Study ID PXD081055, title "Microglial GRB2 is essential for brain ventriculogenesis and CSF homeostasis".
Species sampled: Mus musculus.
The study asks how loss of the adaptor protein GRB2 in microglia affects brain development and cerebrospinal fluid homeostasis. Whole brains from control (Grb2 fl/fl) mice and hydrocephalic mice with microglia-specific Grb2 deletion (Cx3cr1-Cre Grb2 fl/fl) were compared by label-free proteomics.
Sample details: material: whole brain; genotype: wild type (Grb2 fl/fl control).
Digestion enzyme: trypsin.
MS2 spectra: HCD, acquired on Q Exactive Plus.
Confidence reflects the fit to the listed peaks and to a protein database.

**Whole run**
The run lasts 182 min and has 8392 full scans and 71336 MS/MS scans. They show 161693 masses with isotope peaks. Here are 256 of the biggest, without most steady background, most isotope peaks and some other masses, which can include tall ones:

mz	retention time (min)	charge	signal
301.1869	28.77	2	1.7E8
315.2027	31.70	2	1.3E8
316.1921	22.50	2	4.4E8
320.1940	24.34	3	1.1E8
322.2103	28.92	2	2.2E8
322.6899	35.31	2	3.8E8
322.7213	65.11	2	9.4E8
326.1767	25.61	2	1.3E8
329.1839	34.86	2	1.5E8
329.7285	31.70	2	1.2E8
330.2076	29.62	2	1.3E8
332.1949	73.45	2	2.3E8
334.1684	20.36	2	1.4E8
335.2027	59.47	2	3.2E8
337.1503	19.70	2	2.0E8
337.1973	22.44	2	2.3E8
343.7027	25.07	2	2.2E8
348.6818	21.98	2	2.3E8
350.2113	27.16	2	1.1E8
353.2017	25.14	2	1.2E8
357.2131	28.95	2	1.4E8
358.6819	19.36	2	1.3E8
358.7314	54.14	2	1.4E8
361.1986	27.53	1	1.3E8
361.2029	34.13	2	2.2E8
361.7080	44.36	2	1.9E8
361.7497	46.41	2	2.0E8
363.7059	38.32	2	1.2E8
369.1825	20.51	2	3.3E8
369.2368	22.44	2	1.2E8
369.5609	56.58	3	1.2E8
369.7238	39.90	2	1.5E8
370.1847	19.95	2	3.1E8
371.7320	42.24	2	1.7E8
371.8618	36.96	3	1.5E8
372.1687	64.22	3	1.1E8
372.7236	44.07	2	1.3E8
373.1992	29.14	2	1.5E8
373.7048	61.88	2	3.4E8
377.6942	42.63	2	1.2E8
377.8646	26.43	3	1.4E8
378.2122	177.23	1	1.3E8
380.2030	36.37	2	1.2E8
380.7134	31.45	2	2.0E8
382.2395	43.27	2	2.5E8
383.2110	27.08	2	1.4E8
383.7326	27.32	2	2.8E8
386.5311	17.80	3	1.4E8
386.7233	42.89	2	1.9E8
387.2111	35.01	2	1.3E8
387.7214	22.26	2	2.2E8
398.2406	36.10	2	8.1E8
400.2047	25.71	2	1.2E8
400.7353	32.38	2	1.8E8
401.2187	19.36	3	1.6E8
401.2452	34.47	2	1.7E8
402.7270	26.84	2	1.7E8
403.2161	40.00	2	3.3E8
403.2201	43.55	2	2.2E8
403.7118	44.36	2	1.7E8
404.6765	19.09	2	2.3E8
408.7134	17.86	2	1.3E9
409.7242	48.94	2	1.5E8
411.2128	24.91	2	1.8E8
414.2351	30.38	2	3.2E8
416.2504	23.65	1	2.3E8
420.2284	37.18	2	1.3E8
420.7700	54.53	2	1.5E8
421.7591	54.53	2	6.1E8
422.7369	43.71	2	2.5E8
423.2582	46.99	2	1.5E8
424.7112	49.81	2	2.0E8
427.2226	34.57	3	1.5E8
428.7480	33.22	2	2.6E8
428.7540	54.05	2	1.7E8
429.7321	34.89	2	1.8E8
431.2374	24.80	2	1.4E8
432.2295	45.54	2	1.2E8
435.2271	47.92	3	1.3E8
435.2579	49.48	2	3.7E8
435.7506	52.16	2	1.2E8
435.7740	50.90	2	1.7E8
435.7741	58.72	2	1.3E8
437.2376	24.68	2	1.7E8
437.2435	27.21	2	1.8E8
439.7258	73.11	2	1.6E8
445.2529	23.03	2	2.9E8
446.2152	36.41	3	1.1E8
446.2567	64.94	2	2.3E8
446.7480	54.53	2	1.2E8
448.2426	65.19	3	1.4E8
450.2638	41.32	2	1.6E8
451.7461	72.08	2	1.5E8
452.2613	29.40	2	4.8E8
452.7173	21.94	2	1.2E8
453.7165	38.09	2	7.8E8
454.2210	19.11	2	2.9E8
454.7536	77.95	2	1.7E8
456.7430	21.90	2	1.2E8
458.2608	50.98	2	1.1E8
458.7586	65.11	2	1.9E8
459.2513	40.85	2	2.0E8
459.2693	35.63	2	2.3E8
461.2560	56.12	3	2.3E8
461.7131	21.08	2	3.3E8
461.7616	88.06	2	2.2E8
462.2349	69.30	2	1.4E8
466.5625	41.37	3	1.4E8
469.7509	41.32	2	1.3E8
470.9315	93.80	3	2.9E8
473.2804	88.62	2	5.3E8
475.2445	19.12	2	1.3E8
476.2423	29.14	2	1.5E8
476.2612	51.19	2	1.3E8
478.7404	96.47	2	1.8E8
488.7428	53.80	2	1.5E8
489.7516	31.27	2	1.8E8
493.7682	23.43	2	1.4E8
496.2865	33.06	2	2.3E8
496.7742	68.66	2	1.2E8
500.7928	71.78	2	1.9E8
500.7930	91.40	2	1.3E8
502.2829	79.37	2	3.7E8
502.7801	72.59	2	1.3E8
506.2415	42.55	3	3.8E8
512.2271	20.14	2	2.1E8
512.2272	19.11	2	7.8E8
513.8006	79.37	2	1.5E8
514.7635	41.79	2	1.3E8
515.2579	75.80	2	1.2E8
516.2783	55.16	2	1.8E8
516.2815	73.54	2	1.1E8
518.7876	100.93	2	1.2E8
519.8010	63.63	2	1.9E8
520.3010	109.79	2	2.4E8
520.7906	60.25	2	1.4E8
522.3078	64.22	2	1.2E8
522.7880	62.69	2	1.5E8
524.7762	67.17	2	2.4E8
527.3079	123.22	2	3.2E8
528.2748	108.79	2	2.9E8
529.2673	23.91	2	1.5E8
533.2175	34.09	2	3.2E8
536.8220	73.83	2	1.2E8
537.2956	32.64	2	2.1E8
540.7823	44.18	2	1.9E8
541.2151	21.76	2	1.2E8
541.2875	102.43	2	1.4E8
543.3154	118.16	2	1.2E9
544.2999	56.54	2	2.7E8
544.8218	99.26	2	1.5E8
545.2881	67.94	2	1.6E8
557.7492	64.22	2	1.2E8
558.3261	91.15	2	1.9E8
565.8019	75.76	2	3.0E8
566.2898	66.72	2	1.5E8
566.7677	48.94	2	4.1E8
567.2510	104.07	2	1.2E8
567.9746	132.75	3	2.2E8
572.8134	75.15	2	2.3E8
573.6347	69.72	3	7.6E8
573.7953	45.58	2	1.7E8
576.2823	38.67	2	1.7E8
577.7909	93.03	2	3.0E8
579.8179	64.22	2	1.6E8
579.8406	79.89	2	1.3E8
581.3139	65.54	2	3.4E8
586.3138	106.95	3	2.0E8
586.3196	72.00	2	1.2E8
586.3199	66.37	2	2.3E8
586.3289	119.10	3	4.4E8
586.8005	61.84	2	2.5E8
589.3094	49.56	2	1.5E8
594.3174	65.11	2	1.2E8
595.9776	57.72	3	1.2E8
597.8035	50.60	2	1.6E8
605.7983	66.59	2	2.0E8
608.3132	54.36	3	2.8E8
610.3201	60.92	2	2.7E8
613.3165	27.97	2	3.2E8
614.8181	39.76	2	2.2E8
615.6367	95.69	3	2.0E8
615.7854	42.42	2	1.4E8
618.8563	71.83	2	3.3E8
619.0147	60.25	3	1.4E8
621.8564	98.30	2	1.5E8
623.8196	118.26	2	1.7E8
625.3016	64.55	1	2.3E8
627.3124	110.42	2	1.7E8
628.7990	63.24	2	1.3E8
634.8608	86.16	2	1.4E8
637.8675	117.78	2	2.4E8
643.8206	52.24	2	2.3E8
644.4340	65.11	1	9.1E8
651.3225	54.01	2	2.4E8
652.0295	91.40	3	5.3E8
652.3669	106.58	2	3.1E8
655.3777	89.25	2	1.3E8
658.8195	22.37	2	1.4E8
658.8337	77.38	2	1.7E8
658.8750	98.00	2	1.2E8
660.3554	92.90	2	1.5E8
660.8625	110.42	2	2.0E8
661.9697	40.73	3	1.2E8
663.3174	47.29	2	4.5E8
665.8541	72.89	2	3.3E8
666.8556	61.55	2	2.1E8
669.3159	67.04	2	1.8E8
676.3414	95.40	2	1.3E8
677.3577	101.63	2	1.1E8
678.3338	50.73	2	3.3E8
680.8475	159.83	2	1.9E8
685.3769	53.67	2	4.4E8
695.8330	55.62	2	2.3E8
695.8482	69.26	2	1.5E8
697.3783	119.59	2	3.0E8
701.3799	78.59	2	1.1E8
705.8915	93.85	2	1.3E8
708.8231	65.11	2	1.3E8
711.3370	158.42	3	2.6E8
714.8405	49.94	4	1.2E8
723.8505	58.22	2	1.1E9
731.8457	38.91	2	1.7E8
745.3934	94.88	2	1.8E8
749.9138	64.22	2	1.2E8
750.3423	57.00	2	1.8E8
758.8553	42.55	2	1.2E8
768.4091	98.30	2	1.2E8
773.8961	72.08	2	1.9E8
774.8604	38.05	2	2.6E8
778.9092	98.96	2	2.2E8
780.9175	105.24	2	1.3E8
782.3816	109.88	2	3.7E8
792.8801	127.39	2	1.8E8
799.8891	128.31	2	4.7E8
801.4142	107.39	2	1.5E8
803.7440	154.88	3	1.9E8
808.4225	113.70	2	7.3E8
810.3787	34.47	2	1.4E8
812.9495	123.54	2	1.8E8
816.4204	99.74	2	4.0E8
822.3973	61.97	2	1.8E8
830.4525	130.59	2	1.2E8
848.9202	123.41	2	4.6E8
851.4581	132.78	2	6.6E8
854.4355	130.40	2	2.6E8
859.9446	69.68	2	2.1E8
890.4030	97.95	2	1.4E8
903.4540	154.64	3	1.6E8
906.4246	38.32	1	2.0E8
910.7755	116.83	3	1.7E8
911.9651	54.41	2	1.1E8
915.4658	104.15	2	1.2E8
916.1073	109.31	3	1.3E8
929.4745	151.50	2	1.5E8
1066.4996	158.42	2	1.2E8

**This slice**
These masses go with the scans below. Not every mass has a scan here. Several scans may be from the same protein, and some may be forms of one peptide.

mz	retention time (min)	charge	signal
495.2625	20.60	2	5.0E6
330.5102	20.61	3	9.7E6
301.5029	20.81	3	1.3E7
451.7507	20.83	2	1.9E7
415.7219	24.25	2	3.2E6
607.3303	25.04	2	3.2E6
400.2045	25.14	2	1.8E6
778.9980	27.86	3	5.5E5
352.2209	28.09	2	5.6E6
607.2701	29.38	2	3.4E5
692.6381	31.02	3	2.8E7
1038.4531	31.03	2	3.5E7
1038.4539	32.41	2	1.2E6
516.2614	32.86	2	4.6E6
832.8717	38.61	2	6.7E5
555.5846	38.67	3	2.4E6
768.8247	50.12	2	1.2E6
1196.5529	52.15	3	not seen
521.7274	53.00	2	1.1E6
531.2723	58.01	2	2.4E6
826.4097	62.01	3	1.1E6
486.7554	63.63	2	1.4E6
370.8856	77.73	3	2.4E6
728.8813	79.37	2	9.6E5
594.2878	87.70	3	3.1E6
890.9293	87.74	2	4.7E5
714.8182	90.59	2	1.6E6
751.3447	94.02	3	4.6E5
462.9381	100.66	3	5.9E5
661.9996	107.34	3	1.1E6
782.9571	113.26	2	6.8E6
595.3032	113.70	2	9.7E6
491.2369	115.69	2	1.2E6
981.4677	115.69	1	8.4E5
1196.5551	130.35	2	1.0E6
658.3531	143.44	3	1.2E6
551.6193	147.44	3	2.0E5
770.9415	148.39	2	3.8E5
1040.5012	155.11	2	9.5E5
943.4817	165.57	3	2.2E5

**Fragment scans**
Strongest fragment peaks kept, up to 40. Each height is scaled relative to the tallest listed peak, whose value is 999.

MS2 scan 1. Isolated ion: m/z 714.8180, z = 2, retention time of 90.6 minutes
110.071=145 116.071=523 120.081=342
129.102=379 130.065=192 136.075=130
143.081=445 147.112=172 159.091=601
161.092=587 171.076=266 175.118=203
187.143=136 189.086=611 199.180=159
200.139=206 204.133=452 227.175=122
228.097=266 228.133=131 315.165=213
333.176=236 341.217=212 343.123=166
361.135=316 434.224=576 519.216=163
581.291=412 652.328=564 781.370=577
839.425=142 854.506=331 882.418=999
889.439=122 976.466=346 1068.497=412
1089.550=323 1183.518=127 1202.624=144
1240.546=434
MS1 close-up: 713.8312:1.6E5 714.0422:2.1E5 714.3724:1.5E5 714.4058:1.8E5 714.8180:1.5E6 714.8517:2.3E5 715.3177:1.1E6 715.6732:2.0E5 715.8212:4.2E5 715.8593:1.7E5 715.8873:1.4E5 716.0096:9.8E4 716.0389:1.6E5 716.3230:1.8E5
ID: STGDWTEAFTEGK
Probability correct: 99%
Source protein: Reticulon-3 (Rtn3, Q9ES97)
Peak assignments: {"y8": 882.418, "b2": 189.086, "imm(W)": 159.091, "a2": 161.092, "y7": 781.370, "y4": 434.224, "y6": 652.328, "y2": 204.133, "y11": 1240.546, "y5": 581.291, "y9": 1068.497, "y1-H2O": 129.102, "imm(F)": 120.081, "b4": 361.135, "b3-H2O": 228.097, "b2-H2O": 171.076, "y3": 333.176, "y3-H2O": 315.165, "y1": 147.112, "b4-H2O": 343.123, "y10": 1183.518}

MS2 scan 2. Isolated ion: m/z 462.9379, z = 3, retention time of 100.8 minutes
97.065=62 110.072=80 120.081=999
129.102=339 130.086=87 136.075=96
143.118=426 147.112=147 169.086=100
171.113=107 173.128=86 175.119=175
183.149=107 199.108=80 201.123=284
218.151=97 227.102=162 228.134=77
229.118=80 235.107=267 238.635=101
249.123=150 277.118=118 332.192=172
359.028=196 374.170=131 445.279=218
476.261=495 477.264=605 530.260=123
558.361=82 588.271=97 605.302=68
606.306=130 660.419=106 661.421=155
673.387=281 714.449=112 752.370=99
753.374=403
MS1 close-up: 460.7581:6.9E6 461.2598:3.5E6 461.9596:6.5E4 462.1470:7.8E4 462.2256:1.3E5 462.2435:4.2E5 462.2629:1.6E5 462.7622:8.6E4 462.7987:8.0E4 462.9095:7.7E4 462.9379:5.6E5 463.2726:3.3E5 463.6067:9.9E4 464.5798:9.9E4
ID: unknown

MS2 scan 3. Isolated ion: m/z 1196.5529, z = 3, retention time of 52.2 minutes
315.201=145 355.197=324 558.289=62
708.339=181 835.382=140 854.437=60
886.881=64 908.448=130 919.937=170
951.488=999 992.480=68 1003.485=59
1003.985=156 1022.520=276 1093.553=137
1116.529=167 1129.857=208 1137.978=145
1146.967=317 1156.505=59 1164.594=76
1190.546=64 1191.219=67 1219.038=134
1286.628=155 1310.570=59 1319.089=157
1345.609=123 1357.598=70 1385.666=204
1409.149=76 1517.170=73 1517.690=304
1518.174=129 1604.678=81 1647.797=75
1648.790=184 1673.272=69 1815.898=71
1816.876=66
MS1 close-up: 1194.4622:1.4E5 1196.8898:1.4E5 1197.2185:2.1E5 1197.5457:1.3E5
ID: AEPEKSEGAAEEQPEPAPAPEQEAAAPGPAAGGEAPK with a sodium ion in place of a proton (+21.982 Da) (unlocalised)
Probability correct: 40%
Other candidates: another sequence or form (60%)
Source protein: Brain acid soluble protein 1 (Basp1, Q91XV3), if the peptide is right
Peak assignments: {"y11": 951.488, "int(PEK)": 355.197, "y12": 1022.520, "y35^3": 1129.857, "y24^2": 1116.529, "b26^2": 1319.089, "y3": 315.201, "y13": 1093.553, "y20^2": 908.448, "b15": 1604.678, "y14": 1164.594, "y30^2": 1409.149, "y18": 1647.797, "y32^2": 1517.170, "y20": 1815.898, "y22^2": 992.480, "p-H2O^3": 1190.546, "b17^2": 886.881, "y6": 558.289, "y10": 854.437, "b26-NH3^2": 1310.570}

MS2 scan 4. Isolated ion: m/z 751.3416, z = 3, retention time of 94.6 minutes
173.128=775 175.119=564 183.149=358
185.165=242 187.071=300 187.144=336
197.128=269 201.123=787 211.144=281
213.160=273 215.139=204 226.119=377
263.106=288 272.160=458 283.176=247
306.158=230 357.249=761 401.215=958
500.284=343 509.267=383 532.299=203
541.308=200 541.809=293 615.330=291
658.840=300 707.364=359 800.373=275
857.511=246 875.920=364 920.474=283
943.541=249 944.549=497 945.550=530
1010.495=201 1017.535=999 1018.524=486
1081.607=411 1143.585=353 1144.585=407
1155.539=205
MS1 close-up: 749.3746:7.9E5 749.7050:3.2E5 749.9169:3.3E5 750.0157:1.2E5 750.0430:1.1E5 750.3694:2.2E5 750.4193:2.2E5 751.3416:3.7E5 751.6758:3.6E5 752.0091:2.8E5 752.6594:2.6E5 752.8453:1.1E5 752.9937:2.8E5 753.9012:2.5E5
ID: SGGSPLSPVIYDSDM[Oxidation]DDVPER
Probability correct: 60%
Other candidates: another sequence or form (40%)
Source protein: Isoform 2 of Seizure 6-like protein 2 (Sez6l2, Q4V9Z5-2) (or a close relative), if the peptide is right
Peak assignments: {"y3": 401.215, "y1": 175.119, "y4": 500.284}

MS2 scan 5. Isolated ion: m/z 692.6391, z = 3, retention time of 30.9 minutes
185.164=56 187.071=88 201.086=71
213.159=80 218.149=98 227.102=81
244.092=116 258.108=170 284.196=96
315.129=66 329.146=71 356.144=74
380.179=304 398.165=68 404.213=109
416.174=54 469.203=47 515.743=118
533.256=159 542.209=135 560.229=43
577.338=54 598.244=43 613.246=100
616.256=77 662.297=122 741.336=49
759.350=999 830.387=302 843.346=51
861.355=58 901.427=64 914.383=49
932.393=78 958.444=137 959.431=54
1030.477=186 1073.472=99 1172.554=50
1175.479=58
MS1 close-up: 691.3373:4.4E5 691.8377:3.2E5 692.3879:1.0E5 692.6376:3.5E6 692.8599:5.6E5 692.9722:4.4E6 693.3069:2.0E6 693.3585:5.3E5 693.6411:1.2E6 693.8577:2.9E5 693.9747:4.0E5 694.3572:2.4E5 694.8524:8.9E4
ID: AGEASAESTGAADGAAPEEGEAK
Probability correct: 99%
Source protein: Brain acid soluble protein 1 (Basp1, Q91XV3)
Peak assignments: {"y7": 759.350, "y7^2": 380.179, "y8": 830.387, "b3": 258.108, "y5": 533.256, "y10": 958.444, "int(PEEGE)": 542.209, "y6": 662.297, "int(ADG)": 244.092, "y4": 404.213, "int(PEEGEA)": 613.246, "y11": 1073.472, "y2": 218.149, "int(GE)": 187.071, "int(PE)": 227.102, "b11": 932.393, "b7": 616.256, "int(PEE)": 356.144, "b4": 329.146, "int(EA)": 201.086, "b5-H2O": 398.165, "int(GAAD)": 315.129, "y9": 901.427, "b14": 1175.479, "b10": 861.355, "b5": 416.174, "b10-H2O": 843.346, "y7-H2O": 741.336, "b11-H2O": 914.383, "b6-H2O": 469.203, "b7-H2O": 598.244}

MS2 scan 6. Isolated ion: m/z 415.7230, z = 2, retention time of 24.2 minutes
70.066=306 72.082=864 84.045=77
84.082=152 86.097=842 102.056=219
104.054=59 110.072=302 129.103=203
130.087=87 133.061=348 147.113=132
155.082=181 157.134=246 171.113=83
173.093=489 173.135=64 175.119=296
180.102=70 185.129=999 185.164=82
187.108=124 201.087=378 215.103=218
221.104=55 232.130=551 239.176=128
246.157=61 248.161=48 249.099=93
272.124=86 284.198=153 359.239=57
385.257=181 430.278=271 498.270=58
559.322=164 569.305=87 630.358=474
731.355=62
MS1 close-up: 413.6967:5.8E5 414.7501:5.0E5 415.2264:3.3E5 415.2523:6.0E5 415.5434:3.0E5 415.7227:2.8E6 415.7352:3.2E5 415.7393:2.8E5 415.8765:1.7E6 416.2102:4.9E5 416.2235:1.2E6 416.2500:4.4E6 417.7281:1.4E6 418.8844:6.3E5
ID: AEAEALAR
Probability correct: 99%
Source protein: Acyl-coenzyme A thioesterase MBLAC2 (Mblac2, Q8BL86)
Peak assignments: {"imm(L/I)": 86.097, "a2": 173.093, "y6": 630.358, "b2": 201.087, "y1": 175.119, "y4": 430.278, "imm(E)": 102.056, "y5": 559.322, "b3": 272.124, "imm(E-H2O)": 84.045, "y2": 246.157, "y3": 359.239}

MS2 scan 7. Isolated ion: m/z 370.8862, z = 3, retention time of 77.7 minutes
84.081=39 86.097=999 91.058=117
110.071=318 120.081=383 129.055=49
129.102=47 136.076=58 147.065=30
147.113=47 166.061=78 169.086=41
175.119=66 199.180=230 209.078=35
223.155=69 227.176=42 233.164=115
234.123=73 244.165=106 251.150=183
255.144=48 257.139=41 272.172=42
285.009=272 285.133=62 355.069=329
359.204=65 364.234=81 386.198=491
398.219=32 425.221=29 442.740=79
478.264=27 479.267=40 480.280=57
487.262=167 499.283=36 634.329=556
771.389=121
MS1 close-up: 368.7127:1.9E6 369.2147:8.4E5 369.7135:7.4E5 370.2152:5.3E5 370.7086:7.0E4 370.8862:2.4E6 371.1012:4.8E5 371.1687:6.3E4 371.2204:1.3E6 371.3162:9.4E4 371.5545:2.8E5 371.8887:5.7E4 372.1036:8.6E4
ID: LLLHFQSPR
Probability correct: 99%
Source protein: Isoform 2 of Seizure 6-like protein 2 (Sez6l2, Q4V9Z5-2) (or a close relative)
Peak assignments: {"imm(L/I)": 86.097, "y5": 634.329, "y6^2": 386.198, "imm(F)": 120.081, "imm(H)": 110.071, "a2": 199.180, "int(LH)": 251.150, "y4": 487.262, "y6": 771.389, "int(LLH)": 364.234, "y7^2": 442.740, "int(LH-CO)": 223.155, "y1": 175.119, "y3": 359.204, "int(HF)": 285.133, "y2-NH3": 255.144, "y2": 272.172, "b2": 227.176, "int(HF-CO)": 257.139, "y8^2": 499.283, "int(LHF)": 398.219}

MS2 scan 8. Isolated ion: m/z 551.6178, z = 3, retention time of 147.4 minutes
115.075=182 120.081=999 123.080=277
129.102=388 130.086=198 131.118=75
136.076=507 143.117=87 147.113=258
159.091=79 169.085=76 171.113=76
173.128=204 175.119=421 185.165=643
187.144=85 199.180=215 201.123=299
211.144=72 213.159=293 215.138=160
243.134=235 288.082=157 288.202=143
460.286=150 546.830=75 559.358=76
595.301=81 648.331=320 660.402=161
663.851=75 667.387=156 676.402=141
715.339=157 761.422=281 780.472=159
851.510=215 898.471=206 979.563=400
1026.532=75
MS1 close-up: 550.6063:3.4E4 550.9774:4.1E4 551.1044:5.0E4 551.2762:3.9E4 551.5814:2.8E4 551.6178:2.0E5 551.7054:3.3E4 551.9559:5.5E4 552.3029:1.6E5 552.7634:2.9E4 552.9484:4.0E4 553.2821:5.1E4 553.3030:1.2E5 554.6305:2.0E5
ID: IC[Carbamidomethyl]DGDLGAALEHLLR
Probability correct: 99%
Source protein: Putative ATP-dependent RNA helicase DHX57 (Dhx57, Q6P5D3)
Peak assignments: {"y1": 175.119, "y9": 979.563, "y7": 851.510, "y6": 780.472, "y5": 667.387, "y2": 288.202, "y10^2": 546.830}

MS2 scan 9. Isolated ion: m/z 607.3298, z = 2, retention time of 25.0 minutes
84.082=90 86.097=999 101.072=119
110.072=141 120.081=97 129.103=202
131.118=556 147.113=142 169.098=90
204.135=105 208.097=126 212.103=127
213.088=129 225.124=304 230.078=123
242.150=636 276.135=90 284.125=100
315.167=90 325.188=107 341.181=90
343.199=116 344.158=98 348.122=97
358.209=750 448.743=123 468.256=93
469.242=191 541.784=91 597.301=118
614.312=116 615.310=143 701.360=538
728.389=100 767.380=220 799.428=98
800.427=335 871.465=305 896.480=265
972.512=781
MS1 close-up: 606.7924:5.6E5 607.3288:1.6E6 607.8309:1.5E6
ID: LQTAVSQQPNK
Probability correct: 99%
Source protein: Kinectin (Ktn1, Q61595)
Peak assignments: {"imm(L/I)": 86.097, "y9": 972.512, "y3": 358.209, "b2": 242.150, "y6": 701.360, "y7": 800.427, "y8": 871.465, "b2-NH3": 225.124, "y1-H2O": 129.103, "y4-NH3": 469.242, "y1": 147.113, "int(PN)": 212.103, "imm(Q)": 101.072, "y5-NH3": 597.301, "b3": 343.199, "b3-H2O": 325.188, "b7": 728.389, "int(SQQ)": 344.158, "y4-H2O": 468.256, "y10-H2O^2": 541.784, "imm(K-NH3)": 84.082, "int(VSQ)": 315.167, "y3-NH3": 341.181}

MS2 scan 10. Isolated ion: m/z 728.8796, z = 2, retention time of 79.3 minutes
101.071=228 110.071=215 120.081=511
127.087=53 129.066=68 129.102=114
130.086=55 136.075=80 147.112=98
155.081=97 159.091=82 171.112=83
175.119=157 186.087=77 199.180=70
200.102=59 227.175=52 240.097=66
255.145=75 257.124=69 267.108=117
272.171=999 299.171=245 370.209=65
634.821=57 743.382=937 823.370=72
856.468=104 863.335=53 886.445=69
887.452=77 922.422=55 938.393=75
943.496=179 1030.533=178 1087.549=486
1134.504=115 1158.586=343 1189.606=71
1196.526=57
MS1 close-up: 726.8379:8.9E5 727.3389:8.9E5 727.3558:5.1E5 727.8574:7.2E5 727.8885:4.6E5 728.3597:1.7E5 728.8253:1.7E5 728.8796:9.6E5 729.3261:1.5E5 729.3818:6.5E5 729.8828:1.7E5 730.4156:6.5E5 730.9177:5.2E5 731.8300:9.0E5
ID: LGQAGSSIPSTWPR
Probability correct: 99%
Source protein: 5'-3' exonuclease PLD3 (Pld3, O35405)
Peak assignments: {"y2": 272.171, "y6": 743.382, "y10": 1087.549, "y11": 1158.586, "b3": 299.171, "imm(Q)": 101.071, "y8": 943.496, "y9": 1030.533, "y1": 175.119, "y7": 856.468, "b2": 171.112, "imm(W)": 159.091, "int(GQ)": 186.087, "y2-NH3": 255.145, "int(GQA)": 257.124, "int(AG)": 129.066, "b4": 370.209, "int(QA)": 200.102, "y12-H2O^2": 634.821}

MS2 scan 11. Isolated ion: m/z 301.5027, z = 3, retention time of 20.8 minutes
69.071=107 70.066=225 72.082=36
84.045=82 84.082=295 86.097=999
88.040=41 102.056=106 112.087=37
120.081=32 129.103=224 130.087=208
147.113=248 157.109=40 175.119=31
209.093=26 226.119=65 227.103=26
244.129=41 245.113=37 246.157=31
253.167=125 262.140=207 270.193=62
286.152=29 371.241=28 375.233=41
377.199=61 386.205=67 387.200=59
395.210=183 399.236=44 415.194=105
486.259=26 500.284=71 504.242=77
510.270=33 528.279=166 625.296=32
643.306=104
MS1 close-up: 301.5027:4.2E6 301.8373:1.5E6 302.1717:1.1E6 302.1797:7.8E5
ID: IREEIDK
Probability correct: 90%
Source protein: Septin-5 (Septin5, Q9Z2Q6)
Peak assignments: {"imm(L/I)": 86.097, "imm(K-NH3)": 84.082, "y1": 147.113, "y1-H2O": 129.103, "y1-NH3": 130.087, "y2": 262.140, "y6^2": 395.210, "b4": 528.279, "b2-NH3": 253.167, "imm(E)": 102.056, "int(REE)": 415.194, "imm(E-H2O)": 84.045, "a4": 500.284, "y6-H2O^2": 386.205, "b2": 270.193, "b3": 399.236, "imm(D)": 88.040, "y2-H2O": 244.129, "y2-NH3": 245.113, "imm(R-NH3)": 112.087, "b4-H2O": 510.270, "int(RE)": 286.152, "a3": 371.241, "y4-H2O": 486.259}

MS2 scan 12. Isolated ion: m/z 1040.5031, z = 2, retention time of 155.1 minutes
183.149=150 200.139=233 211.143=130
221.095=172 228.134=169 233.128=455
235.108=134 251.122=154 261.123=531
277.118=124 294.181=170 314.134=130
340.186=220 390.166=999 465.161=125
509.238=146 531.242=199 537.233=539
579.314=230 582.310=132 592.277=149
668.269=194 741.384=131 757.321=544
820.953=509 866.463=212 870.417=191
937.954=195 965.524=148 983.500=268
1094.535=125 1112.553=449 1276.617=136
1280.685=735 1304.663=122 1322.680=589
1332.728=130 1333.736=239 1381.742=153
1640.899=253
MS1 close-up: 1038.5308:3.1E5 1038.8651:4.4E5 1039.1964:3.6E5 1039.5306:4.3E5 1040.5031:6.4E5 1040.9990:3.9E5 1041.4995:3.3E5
ID: YADDSFTPAFVSTVGIDFK
Probability correct: 90%
Source protein: Ras-related protein Rab-3A (Rab3a, P63011) (or a close relative)
Peak assignments: {"y12": 1280.685, "y5": 579.314, "y8": 866.463, "y2": 294.181, "y13": 1381.742, "y9": 965.524, "b2": 235.108, "b4": 465.161}

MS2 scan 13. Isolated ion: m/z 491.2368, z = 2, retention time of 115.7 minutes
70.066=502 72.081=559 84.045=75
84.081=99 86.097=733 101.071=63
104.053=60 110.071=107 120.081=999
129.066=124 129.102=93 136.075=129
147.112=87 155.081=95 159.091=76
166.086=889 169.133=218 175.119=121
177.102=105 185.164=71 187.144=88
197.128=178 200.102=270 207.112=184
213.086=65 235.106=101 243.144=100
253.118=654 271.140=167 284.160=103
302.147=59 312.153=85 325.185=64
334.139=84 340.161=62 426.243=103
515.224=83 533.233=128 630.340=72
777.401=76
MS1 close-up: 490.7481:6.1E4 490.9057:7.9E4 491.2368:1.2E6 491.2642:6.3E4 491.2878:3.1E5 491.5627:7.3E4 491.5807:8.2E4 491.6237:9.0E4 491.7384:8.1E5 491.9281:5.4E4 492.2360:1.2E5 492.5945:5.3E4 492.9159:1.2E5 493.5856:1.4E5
ID: AGAAFDPVSF
Probability correct: 99%
Source protein: Synaptogyrin-3 (Syngr3, Q8R191)
Peak assignments: {"imm(F)": 120.081, "y1": 166.086, "y2": 253.118, "imm(V)": 72.081, "imm(P)": 70.066, "b3": 200.102, "int(PV-CO)": 169.133, "int(PV)": 197.128, "b4": 271.140, "b6": 533.233, "b2": 129.066, "int(PVS)": 284.160, "y2-H2O": 235.106, "a4": 243.144, "int(DPV)": 312.153, "int(AFD)": 334.139, "b6-H2O": 515.224, "int(DP)": 213.086, "a2": 101.071}

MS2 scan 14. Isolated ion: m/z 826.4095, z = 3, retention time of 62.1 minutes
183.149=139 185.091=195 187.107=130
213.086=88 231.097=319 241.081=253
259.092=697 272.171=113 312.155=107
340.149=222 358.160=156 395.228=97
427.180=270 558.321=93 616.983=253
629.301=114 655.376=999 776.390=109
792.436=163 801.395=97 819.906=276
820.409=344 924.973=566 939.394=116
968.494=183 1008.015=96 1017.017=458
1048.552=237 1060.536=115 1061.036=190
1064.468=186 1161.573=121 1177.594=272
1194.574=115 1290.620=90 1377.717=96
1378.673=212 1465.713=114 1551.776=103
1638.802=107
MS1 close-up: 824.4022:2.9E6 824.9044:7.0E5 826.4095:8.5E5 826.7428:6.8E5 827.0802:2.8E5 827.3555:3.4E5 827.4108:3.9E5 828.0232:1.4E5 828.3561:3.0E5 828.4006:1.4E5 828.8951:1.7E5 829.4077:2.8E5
ID: EEVSPSPLSSSTVEGAQHPPAAATK
Probability correct: 99%
Source protein: Synergin gamma (Synrg, Q5SV85)
Peak assignments: {"y7": 655.376, "b2": 259.092, "y19^2": 924.973, "y21^2": 1017.017, "p-H2O^3": 820.409, "a2": 231.097, "y17^2": 819.906, "y12": 1177.594, "b4-H2O": 427.180, "b2-H2O": 241.081, "y11": 1048.552, "b3-H2O": 340.149, "int(SP)": 185.091, "y22^2 isotope": 1061.036, "y20^2": 968.494, "y8": 792.436, "b3": 358.160, "y4-NH3^2": 187.107, "y22^2": 1060.536, "y16^2": 776.390, "y17": 1638.802, "y16": 1551.776, "int(PSPL)": 395.228, "y21-H2O^2": 1008.015, "y14": 1377.717, "y6": 558.321}

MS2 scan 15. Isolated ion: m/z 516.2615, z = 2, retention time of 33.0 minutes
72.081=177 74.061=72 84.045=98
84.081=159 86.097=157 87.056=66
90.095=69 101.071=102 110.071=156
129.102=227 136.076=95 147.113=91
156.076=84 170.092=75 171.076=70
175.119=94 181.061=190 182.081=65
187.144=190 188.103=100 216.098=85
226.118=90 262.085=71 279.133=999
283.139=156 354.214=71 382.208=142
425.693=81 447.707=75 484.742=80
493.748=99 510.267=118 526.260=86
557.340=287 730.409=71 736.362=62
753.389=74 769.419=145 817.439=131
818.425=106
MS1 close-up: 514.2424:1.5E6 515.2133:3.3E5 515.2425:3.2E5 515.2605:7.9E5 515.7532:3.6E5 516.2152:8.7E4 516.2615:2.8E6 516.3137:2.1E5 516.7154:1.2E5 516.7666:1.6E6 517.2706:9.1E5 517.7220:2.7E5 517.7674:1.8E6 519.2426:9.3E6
ID: DKPANVQPY
Probability correct: 60%
Other candidates: another sequence or form (40%)
Source protein: Cytoplasmic FMR1-interacting protein 2 (Cyfip2, Q5SQX6), if the peptide is right
Peak assignments: {"y2": 279.133, "imm(V)": 72.081, "imm(K-NH3)": 84.081, "int(PAN)": 283.139, "int(PANV)": 382.208, "int(PANVQ)": 510.267, "imm(Q)": 101.071, "imm(Q-NH3)": 84.045, "imm(Y)": 136.076, "b2-H2O": 226.118, "b5": 526.260, "b7": 753.389, "imm(N)": 87.056, "y1": 182.081, "b7-NH3": 736.362}

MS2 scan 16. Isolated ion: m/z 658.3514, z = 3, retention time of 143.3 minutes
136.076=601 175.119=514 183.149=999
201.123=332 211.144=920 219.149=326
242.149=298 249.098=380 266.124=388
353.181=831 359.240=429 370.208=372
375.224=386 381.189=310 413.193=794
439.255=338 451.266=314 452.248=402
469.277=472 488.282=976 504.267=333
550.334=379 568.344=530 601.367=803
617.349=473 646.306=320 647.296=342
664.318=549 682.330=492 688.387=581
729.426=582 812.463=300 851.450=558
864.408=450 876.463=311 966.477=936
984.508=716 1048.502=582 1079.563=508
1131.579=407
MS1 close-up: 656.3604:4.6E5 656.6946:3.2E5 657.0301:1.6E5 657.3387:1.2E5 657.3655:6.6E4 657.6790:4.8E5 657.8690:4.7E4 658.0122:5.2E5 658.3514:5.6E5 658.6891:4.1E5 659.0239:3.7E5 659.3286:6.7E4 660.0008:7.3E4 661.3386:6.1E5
ID: QLQVVPLFGDM[Oxidation]QIELAR
Probability correct: 90%
Source protein: Cytoplasmic FMR1-interacting protein 2 (Cyfip2, Q5SQX6) (or a close relative)
Peak assignments: {"y4": 488.282, "b3-NH3": 353.181, "y5": 601.367, "y9-CH4SO": 984.508, "y6": 729.426, "y9": 1048.502, "b5": 568.344, "y1": 175.119, "b4": 469.277, "y3": 359.240, "y10-CH4SO": 1131.579, "b4-NH3": 452.248, "b5-H2O": 550.334, "b3": 370.208, "b4-H2O": 451.266, "y7": 876.463, "y7-CH4SO": 812.463, "b2": 242.149}
Likely also present: QHFPATPLLDYALEVEK [z=3] - b2 266.124, y3 375.224, b3 413.193, y4 504.267, y5 617.349, b6 682.330, y6 688.387, y7 851.450, y8 966.477, y9 1079.563

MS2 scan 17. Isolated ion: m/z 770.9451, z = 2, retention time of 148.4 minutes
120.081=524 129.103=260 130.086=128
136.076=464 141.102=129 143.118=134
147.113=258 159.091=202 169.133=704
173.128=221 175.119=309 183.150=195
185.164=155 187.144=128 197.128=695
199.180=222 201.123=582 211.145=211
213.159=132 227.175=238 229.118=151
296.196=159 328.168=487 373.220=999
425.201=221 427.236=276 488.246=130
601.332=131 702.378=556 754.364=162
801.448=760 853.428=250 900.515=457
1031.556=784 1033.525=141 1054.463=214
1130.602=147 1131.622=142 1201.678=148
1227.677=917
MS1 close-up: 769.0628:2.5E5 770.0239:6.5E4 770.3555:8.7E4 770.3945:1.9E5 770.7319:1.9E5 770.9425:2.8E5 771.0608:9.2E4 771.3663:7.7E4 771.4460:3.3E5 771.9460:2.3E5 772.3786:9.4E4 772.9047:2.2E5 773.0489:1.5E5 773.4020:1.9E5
ID: LSIPVMVVTLDPTR
Probability correct: 99%
Source protein: Membralin (Tmem259, Q8CIV2)
Peak assignments: {"y3": 373.220, "y11": 1227.677, "y9": 1031.556, "y7": 801.448, "int(PV-CO)": 169.133, "int(PV)": 197.128, "b2": 201.123, "y6": 702.378, "int(PVM)": 328.168, "y8": 900.515, "y1": 175.119, "int(PVMV)": 427.236, "a2": 173.128, "int(IP)": 211.145, "int(IP-CO)": 183.150, "b3-H2O": 296.196, "int(LD)": 229.118, "y5": 601.332, "y4": 488.246}

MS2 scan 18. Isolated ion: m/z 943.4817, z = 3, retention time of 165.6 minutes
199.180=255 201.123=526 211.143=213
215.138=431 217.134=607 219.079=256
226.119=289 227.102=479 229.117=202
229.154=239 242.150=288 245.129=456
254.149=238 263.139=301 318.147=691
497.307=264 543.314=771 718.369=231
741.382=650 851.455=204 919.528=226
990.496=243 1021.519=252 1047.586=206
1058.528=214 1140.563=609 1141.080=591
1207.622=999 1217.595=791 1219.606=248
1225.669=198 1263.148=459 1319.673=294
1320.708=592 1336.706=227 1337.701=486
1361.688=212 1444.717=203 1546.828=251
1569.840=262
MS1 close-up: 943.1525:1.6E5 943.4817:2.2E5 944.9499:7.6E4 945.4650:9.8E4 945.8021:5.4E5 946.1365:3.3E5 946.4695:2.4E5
ID: no peptide assigned

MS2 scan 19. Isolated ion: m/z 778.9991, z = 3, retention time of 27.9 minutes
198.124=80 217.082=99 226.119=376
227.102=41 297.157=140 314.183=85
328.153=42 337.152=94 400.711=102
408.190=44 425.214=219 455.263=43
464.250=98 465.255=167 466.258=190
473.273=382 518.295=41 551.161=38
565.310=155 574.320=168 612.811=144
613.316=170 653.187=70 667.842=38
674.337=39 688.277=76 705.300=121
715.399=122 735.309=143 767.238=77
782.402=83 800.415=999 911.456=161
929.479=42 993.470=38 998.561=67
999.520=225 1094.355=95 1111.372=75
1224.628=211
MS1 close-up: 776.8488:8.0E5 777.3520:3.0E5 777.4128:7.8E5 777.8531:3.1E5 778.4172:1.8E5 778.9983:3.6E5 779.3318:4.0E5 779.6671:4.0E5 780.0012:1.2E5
ID: SEM[Oxidation]C[Carbamidomethyl]ENSEQPQAQPETPTQK
Probability correct: 90%
Source protein: Reticulon-3 (Rtn3, Q9ES97)
Peak assignments: {"y7": 800.415, "y4": 473.273, "int(QP)": 226.119, "y9": 999.520, "int(QPQA)": 425.214, "y11": 1224.628, "y11^2 isotope": 613.316, "y5": 574.320, "y8-NH3": 911.456, "y11^2": 612.811, "int(PQA)": 297.157, "y7^2": 400.711, "b2": 217.082, "b9-NH3": 1094.355, "y7-H2O": 782.402, "int(QP-CO)": 198.124, "b6": 767.238, "b9": 1111.372, "b5": 653.187, "y4-H2O": 455.263, "int(PET)": 328.153, "int(PE)": 227.102, "y12-H2O^2": 667.842, "int(M[Oxidation]C[Carbamidomethyl]EN)": 551.161}

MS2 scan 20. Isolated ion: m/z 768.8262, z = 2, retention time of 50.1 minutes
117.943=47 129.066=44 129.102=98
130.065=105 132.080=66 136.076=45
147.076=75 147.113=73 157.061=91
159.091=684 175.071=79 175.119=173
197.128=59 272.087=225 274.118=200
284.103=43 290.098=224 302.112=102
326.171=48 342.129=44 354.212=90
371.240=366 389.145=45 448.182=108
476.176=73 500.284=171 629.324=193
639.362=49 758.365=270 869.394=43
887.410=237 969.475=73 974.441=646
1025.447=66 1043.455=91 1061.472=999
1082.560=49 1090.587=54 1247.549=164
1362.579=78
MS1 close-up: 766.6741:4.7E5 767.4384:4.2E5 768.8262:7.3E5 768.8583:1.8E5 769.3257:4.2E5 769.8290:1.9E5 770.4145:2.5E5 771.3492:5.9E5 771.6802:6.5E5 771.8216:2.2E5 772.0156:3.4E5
ID: SSDWSSEEEEPVR
Probability correct: 99%
Source protein: Atlastin-1 (Atl1, Q8BH66)
Peak assignments: {"y9": 1061.472, "imm(W)": 159.091, "y8": 974.441, "y3": 371.240, "y6": 758.365, "y7": 887.410, "b3-H2O": 272.087, "b3": 290.098, "int(WS)": 274.118, "y5": 629.324, "y1": 175.119, "y4": 500.284, "y10": 1247.549, "a4": 448.182, "int(DW)": 302.112, "b2-H2O": 157.061, "y9-H2O": 1043.455, "y3-NH3": 354.212, "b2": 175.071, "y11": 1362.579, "a2": 147.076, "b4": 476.176, "int(PV)": 197.128, "int(EPV)": 326.171, "int(SDW)": 389.145, "y7-H2O": 869.394}

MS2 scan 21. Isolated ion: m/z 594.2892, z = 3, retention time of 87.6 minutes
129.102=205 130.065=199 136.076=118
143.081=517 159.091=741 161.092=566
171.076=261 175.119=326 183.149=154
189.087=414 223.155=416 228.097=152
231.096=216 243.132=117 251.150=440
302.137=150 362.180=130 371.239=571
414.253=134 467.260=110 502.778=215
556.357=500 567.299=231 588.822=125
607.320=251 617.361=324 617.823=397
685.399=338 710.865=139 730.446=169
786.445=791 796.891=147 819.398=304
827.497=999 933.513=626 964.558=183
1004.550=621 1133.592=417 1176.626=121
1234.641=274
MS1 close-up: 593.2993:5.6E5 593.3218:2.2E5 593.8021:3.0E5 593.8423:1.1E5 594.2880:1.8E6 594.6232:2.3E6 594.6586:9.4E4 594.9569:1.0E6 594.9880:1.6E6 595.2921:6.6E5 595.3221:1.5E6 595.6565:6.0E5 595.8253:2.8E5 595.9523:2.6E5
Compared with scan 1, this peptide measures about 352.22 Da heavier. Recurring here: scan 1's b2. Shifted by that mass: that scan's y2 to 556.357 (y5 here), y3 to 685.399 (y6 here), y4 to 786.445 (y7 here), y5 to 933.513 (y8 here), y6 to 1004.550 (y9 here).
ID: STGDWTEAFTEGKPVR
Probability correct: 99%
Source protein: Reticulon-3 (Rtn3, Q9ES97)
Peak assignments: {"y7": 786.445, "imm(W)": 159.091, "y8": 933.513, "y9": 1004.550, "y3": 371.239, "a2": 161.092, "y5": 556.357, "y10": 1133.592, "b2": 189.087, "y11^2": 617.823, "y6": 685.399, "y1": 175.119, "y11": 1234.641, "b2-H2O": 171.076, "y10^2": 567.299, "int(TE)": 231.096, "y9^2": 502.778, "b3-H2O": 228.097, "y14^2": 796.891, "y12^2": 710.865, "y8^2": 467.260}
Likely also present: HLEINPDHPIVETLR [z=3] - b2 251.150, b5 607.320, y5 617.361, y6 730.446, b7 819.398, y7 827.497, y8 964.558

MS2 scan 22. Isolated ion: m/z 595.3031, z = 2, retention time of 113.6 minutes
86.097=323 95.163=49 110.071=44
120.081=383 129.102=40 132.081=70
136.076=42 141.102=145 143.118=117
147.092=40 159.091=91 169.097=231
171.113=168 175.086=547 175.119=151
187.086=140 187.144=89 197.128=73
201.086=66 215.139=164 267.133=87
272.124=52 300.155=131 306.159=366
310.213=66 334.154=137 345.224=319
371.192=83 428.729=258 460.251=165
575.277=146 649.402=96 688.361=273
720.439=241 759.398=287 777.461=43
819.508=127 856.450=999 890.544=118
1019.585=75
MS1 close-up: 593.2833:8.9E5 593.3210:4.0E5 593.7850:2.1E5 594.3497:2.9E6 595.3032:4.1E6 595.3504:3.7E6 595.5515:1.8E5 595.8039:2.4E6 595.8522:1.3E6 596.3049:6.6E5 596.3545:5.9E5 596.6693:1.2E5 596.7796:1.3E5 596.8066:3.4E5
ID: FWPAIDDGLR
Probability correct: 99%
Source protein: 5'-3' exonuclease PLD3 (Pld3, O35405)
Peak assignments: {"y8": 856.450, "imm(F)": 120.081, "a2": 306.159, "imm(L/I)": 86.097, "y3": 345.224, "y7": 759.398, "y6": 688.361, "y8^2": 428.729, "int(PA)": 169.097, "y4": 460.251, "y1": 175.119, "y5": 575.277, "int(PA-CO)": 141.102, "b2": 334.154, "imm(W)": 159.091}
Likely also present: VAEAVATFLIR [z=2] - b2 171.113, b3 300.155, b4 371.192, y5 649.402, y6 720.439, y7 819.508, y8 890.544, y9 1019.585

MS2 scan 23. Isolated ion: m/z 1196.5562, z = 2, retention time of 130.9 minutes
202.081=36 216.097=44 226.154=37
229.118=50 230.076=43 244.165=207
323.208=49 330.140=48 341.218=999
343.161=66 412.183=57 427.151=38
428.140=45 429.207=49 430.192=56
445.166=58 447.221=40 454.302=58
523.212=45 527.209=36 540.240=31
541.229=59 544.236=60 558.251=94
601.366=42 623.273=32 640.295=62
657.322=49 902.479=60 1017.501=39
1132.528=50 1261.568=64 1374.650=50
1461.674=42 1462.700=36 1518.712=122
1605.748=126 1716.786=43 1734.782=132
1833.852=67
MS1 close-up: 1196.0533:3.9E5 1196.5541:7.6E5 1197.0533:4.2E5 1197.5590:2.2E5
ID: unidentified

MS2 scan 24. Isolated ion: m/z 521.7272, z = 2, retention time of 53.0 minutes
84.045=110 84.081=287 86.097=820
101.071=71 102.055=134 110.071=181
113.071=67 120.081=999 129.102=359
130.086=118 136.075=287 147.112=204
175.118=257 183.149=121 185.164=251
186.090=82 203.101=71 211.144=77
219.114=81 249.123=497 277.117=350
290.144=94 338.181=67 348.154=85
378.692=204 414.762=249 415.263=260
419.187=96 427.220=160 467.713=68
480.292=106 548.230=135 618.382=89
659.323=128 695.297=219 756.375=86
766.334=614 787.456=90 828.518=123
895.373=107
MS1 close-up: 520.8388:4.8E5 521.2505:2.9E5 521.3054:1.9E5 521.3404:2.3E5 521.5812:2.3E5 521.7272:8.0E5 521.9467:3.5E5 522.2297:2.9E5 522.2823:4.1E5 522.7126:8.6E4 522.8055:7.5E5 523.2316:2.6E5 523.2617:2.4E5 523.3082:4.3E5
ID: FEAFEEDR
Probability correct: 99%
Source protein: Isoform 2 of Seizure 6-like protein 2 (Sez6l2, Q4V9Z5-2) (or a close relative)
Peak assignments: {"imm(F)": 120.081, "y6": 766.334, "a2": 249.123, "b2": 277.117, "y1": 175.118, "y5": 695.297, "y4": 548.230, "imm(E)": 102.055, "imm(E-H2O)": 84.045, "y7": 895.373, "y3": 419.187, "y2": 290.144, "b3": 348.154, "int(AF)": 219.114}

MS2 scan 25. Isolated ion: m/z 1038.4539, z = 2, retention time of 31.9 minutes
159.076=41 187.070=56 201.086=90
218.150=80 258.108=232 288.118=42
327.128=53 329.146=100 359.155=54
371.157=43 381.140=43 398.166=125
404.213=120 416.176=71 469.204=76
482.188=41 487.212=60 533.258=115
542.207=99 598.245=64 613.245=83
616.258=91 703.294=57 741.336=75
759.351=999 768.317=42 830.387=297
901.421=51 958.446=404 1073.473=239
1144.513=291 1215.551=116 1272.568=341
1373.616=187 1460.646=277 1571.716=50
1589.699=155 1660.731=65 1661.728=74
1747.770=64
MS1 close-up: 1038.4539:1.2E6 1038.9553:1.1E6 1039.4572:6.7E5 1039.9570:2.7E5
The same neutral mass as scan 5, in a different charge state. Shared peaks include scan 5's y2, y4, y5, y7, y8, y9, y10 and y11.
ID: AGEASAESTGAADGAAPEEGEAK
Probability correct: 99%
Source protein: Brain acid soluble protein 1 (Basp1, Q91XV3)
Peak assignments: {"y7": 759.351, "y10": 958.446, "y14": 1272.568, "y8": 830.387, "y12": 1144.513, "y16": 1460.646, "y11": 1073.473, "b3": 258.108, "y15": 1373.616, "y17": 1589.699, "b5-H2O": 398.166, "y4": 404.213, "y13": 1215.551, "y5": 533.258, "b4": 329.146, "int(PEEGE)": 542.207, "b7": 616.258, "int(EA)": 201.086, "int(PEEGEA)": 613.245, "y2": 218.150, "b6-H2O": 469.204, "y7-H2O": 741.336, "y18 isotope": 1661.728, "b5": 416.176, "y18": 1660.731, "y19": 1747.770, "b7-H2O": 598.245, "b6": 487.212, "b8": 703.294, "int(GE)": 187.070, "int(EASA)": 359.155, "y9": 901.421, "int(EAS)": 288.118, "int(AS)": 159.076}

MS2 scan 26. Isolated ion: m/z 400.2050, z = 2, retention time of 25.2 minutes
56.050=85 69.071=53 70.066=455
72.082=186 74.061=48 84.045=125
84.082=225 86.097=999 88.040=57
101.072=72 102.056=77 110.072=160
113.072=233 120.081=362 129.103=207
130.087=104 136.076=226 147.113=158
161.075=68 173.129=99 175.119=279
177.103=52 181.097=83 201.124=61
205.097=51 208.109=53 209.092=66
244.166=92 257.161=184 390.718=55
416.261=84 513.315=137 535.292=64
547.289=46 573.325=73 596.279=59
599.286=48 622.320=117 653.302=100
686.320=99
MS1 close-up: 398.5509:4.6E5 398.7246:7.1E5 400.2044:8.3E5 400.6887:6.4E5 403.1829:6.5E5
ID: ISAAM[Oxidation]YK
Probability correct: 98%
Source protein: Cytoplasmic FMR1-interacting protein 2 (Cyfip2, Q5SQX6)
Peak assignments: {"imm(L/I)": 86.097, "imm(Y)": 136.076, "imm(K-NH3)": 84.082, "y1-H2O": 129.103, "y1": 147.113, "y6-CH4SO": 622.320, "y1-NH3": 130.087, "b6": 653.302, "a2": 173.129, "y6": 686.320, "a3": 244.166, "y5-CH4SO": 535.292, "b2": 201.124, "y5": 599.286}

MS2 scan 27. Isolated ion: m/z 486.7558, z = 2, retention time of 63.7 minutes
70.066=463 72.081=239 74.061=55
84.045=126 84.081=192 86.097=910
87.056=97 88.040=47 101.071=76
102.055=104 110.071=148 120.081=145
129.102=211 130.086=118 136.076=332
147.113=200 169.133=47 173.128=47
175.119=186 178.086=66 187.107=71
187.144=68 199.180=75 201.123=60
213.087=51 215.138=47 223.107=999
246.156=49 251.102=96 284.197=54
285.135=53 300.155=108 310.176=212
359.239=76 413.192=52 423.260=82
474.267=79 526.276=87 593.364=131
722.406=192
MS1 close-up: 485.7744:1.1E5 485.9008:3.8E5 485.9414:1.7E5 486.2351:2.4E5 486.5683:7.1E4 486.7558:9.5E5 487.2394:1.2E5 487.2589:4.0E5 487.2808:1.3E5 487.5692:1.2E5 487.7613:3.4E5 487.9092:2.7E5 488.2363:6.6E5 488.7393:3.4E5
ID: SYEGILYK
Probability correct: 99%
Source protein: Myotubularin-related protein 5 (Sbf1, Q6ZPE2)
Peak assignments: {"a2": 223.107, "imm(L/I)": 86.097, "imm(Y)": 136.076, "y2": 310.176, "y1-H2O": 129.102, "y1": 147.113, "imm(K-NH3)": 84.081, "y6": 722.406, "y5": 593.364, "imm(E-H2O)": 84.045, "y1-NH3": 130.086, "int(EGI)": 300.155, "imm(E)": 102.055, "b2": 251.102, "y3": 423.260, "int(GIL)": 284.197}

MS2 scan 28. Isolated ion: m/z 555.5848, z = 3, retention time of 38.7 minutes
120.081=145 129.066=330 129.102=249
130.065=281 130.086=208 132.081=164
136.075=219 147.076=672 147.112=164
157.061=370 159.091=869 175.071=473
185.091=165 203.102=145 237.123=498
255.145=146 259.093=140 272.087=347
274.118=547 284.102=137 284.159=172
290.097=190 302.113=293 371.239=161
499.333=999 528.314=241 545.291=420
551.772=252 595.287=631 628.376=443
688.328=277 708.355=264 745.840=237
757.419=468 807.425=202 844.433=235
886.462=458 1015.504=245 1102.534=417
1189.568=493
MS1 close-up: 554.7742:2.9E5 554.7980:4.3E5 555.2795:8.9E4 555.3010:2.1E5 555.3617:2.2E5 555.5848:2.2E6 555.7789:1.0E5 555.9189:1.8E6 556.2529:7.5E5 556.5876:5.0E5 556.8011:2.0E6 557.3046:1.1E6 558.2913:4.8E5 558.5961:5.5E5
Compared with scan 20, this peptide measures about 128.09 Da heavier. The peaks in common include that scan's b2 and b3. Shifted by that mass: scan 20's y3 to 499.333 (y4 here), y4 to 628.376 (y5 here), y5 to 757.419 (y6 here), y6 to 886.462 (y7 here), y7 to 1015.504 (y8 here).
ID: SSDWSSEEEEPVRK
Probability correct: 99%
Source protein: Atlastin-1 (Atl1, Q8BH66)
Peak assignments: {"y4": 499.333, "imm(W)": 159.091, "a2": 147.076, "y10^2": 595.287, "int(WS)": 274.118, "y10": 1189.568, "b2": 175.071, "y6": 757.419, "y7": 886.462, "y5": 628.376, "y9": 1102.534, "b2-H2O": 157.061, "b3-H2O": 272.087, "int(DW)": 302.113, "y11^2": 688.328, "y9^2": 551.772, "y1-H2O": 129.102, "y8": 1015.504, "y12^2": 745.840, "y1-NH3": 130.086, "b3": 290.097, "y1": 147.112, "int(EE)": 259.093}

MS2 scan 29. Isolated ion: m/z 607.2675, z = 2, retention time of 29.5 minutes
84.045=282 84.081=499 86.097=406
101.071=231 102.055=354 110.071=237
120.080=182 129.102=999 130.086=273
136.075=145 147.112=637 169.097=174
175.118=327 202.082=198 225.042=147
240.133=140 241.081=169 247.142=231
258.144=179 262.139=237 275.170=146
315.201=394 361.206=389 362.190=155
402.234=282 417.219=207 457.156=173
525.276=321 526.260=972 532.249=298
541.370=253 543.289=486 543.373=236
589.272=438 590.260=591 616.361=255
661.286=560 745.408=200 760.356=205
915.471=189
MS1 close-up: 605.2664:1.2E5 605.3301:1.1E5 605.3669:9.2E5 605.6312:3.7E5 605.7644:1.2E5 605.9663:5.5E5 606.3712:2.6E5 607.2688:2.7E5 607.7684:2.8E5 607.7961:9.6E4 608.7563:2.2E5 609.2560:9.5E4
ID: not identified

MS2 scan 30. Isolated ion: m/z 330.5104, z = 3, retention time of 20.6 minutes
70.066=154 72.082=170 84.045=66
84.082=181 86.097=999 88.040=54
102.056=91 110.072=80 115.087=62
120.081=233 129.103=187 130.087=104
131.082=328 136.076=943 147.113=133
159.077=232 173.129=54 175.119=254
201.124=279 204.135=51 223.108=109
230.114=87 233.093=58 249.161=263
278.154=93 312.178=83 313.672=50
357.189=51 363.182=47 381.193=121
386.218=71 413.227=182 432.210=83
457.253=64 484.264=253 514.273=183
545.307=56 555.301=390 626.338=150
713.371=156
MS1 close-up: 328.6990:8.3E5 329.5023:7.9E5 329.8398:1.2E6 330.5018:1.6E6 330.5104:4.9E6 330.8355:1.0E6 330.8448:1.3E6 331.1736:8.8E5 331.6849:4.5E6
ID: LYSAAATHR
Probability correct: 99%
Source protein: Atlastin-1 (Atl1, Q8BH66)
Peak assignments: {"imm(L/I)": 86.097, "imm(Y)": 136.076, "y5": 555.301, "int(SA-CO)": 131.082, "a2": 249.161, "y1": 175.119, "y4": 484.264, "int(SA)": 159.077, "y3": 413.227, "y7": 713.371, "y6": 626.338, "y5^2": 278.154, "int(SAA)": 230.114, "y2": 312.178, "imm(H)": 110.072, "y7^2": 357.189, "y6^2": 313.672}

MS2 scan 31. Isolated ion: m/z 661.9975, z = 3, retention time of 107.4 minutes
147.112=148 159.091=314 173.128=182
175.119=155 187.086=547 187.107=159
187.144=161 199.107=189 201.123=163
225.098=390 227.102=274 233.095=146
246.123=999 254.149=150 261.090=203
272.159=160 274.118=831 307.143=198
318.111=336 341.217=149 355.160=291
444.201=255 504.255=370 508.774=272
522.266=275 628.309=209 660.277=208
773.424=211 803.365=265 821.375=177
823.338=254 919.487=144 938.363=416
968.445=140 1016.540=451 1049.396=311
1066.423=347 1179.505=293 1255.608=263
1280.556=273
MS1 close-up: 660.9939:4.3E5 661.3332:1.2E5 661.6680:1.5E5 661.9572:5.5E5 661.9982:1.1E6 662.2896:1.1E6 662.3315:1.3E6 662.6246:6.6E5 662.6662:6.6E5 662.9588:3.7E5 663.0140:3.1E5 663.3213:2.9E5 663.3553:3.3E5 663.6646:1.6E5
ID: SHPSIPDSFPEQPAFLSK
Probability correct: 90%
Source protein: Reticulon-3 (Rtn3, Q9ES97)
Peak assignments: {"y9": 1016.540, "b2": 225.098, "b5-H2O": 504.255, "int(PEQ)": 355.160, "b5": 522.266, "y9^2": 508.774, "b8-H2O": 803.365, "y7-NH3": 773.424, "b8": 821.375, "y1": 147.112, "y8": 919.487, "b9": 968.445}

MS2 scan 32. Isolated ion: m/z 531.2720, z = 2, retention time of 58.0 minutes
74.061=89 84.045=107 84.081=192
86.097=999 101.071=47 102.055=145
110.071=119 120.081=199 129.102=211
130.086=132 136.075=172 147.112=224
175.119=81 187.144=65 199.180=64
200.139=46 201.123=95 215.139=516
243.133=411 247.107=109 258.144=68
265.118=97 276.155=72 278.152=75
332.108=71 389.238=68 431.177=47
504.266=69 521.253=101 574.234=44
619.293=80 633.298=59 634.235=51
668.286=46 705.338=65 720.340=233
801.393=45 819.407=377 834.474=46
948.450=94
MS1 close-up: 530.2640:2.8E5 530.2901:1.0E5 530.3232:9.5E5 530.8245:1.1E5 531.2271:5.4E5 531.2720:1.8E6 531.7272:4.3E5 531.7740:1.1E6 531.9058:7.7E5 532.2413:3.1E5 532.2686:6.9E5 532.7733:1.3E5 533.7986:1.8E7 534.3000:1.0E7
ID: LEVTDDLEK
Probability correct: 99%
Source protein: Protein phosphatase 1A (Ppm1a, P49443)
Peak assignments: {"imm(L/I)": 86.097, "a2": 215.139, "b2": 243.133, "y7": 819.407, "y6": 720.340, "y1": 147.112, "y1-H2O": 129.102, "imm(K-NH3)": 84.081, "imm(E)": 102.055, "y1-NH3": 130.086, "imm(E-H2O)": 84.045, "int(VT)": 201.123, "y8": 948.450, "imm(T)": 74.061, "y5": 619.293, "y2": 276.155, "int(TDD)": 332.108, "y4": 504.266, "y2-H2O": 258.144, "y3": 389.238, "int(VTDD)": 431.177, "y7-H2O": 801.393}

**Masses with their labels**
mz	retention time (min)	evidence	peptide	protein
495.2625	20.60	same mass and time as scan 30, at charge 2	LYSAAATHR	Atl1
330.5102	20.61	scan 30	LYSAAATHR	Atl1
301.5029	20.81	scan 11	IREEIDK	Septin5
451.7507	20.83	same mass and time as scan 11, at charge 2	IREEIDK	Septin5
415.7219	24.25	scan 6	AEAEALAR	Mblac2
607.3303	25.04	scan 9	LQTAVSQQPNK	Ktn1
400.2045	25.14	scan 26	ISAAM[Oxidation]YK	Cyfip2
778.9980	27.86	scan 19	SEM[Oxidation]C[Carbamidomethyl]ENSEQPQAQPETPTQK	Rtn3
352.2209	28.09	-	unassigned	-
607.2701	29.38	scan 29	unassigned	-
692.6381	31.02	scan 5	AGEASAESTGAADGAAPEEGEAK	Basp1
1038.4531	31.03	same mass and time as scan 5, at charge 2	AGEASAESTGAADGAAPEEGEAK	Basp1
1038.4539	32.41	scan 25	AGEASAESTGAADGAAPEEGEAK	Basp1
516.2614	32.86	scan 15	DKPANVQPY (uncertain)	Cyfip2, if the peptide is right
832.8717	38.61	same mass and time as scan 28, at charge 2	SSDWSSEEEEPVRK	Atl1
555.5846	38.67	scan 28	SSDWSSEEEEPVRK	Atl1
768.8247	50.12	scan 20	SSDWSSEEEEPVR	Atl1
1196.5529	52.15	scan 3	AEPEKSEGAAEEQPEPAPAPEQEAAAPGPAAGGEAPK + a sodium ion in place of a proton (+21.982 Da) (site open) (only a guess)	Basp1, if the peptide is right
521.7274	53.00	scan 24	FEAFEEDR	Sez6l2 (or a close relative)
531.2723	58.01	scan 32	LEVTDDLEK	Ppm1a
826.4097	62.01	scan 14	EEVSPSPLSSSTVEGAQHPPAAATK	Synrg
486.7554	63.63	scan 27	SYEGILYK	Sbf1
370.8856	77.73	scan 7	LLLHFQSPR	Sez6l2 (or a close relative)
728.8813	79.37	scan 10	LGQAGSSIPSTWPR	Pld3
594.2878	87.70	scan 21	STGDWTEAFTEGKPVR	Rtn3
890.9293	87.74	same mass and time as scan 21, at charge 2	STGDWTEAFTEGKPVR	Rtn3
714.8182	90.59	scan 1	STGDWTEAFTEGK	Rtn3
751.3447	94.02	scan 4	SGGSPLSPVIYDSDM[Oxidation]DDVPER (uncertain)	Sez6l2 (or a close relative), if the peptide is right
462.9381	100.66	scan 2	unassigned	-
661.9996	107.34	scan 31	SHPSIPDSFPEQPAFLSK	Rtn3
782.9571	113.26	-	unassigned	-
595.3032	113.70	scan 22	FWPAIDDGLR	Pld3
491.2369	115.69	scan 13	AGAAFDPVSF	Syngr3
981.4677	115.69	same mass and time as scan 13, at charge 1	AGAAFDPVSF	Syngr3
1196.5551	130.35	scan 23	unassigned	-
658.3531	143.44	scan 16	QLQVVPLFGDM[Oxidation]QIELAR	Cyfip2 (or a close relative)
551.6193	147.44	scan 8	IC[Carbamidomethyl]DGDLGAALEHLLR	Dhx57
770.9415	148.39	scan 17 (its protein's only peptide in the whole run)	LSIPVMVVTLDPTR	Tmem259 (rests on one peptide)
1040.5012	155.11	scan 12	YADDSFTPAFVSTVGIDFK	Rab3a (or a close relative)
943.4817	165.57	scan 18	unassigned	-

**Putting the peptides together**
- Scans 1, 19, 21 and 31: 4 peptides of Reticulon-3 (Rtn3, Q9ES97). These scans cover residues 154-171, 387-402 and 509-528 of its 964 residues.
- Scans 7 and 24: 2 peptides of Isoform 2 of Seizure 6-like protein 2 (Sez6l2, Q4V9Z5-2). These scans cover residues 264-272 and 456-463 of its 923 residues. Each could also come from a close relative. Scan 4 may belong here too.
- Scans 10 and 22: 2 peptides of 5'-3' exonuclease PLD3 (Pld3, O35405). These scans cover residues 252-265 and 339-348 of its 488 residues.
- Scans 16 and 26: 2 peptides of Cytoplasmic FMR1-interacting protein 2 (Cyfip2, Q5SQX6). These scans cover residues 301-317 and 771-777 of its 1253 residues. 1 of the peptides could also come from a close relative. Scan 15 may belong here too.
- Scans 20, 28 and 30: 3 peptides of Atlastin-1 (Atl1, Q8BH66). These scans cover residues 18-31 and 527-535 of its 558 residues.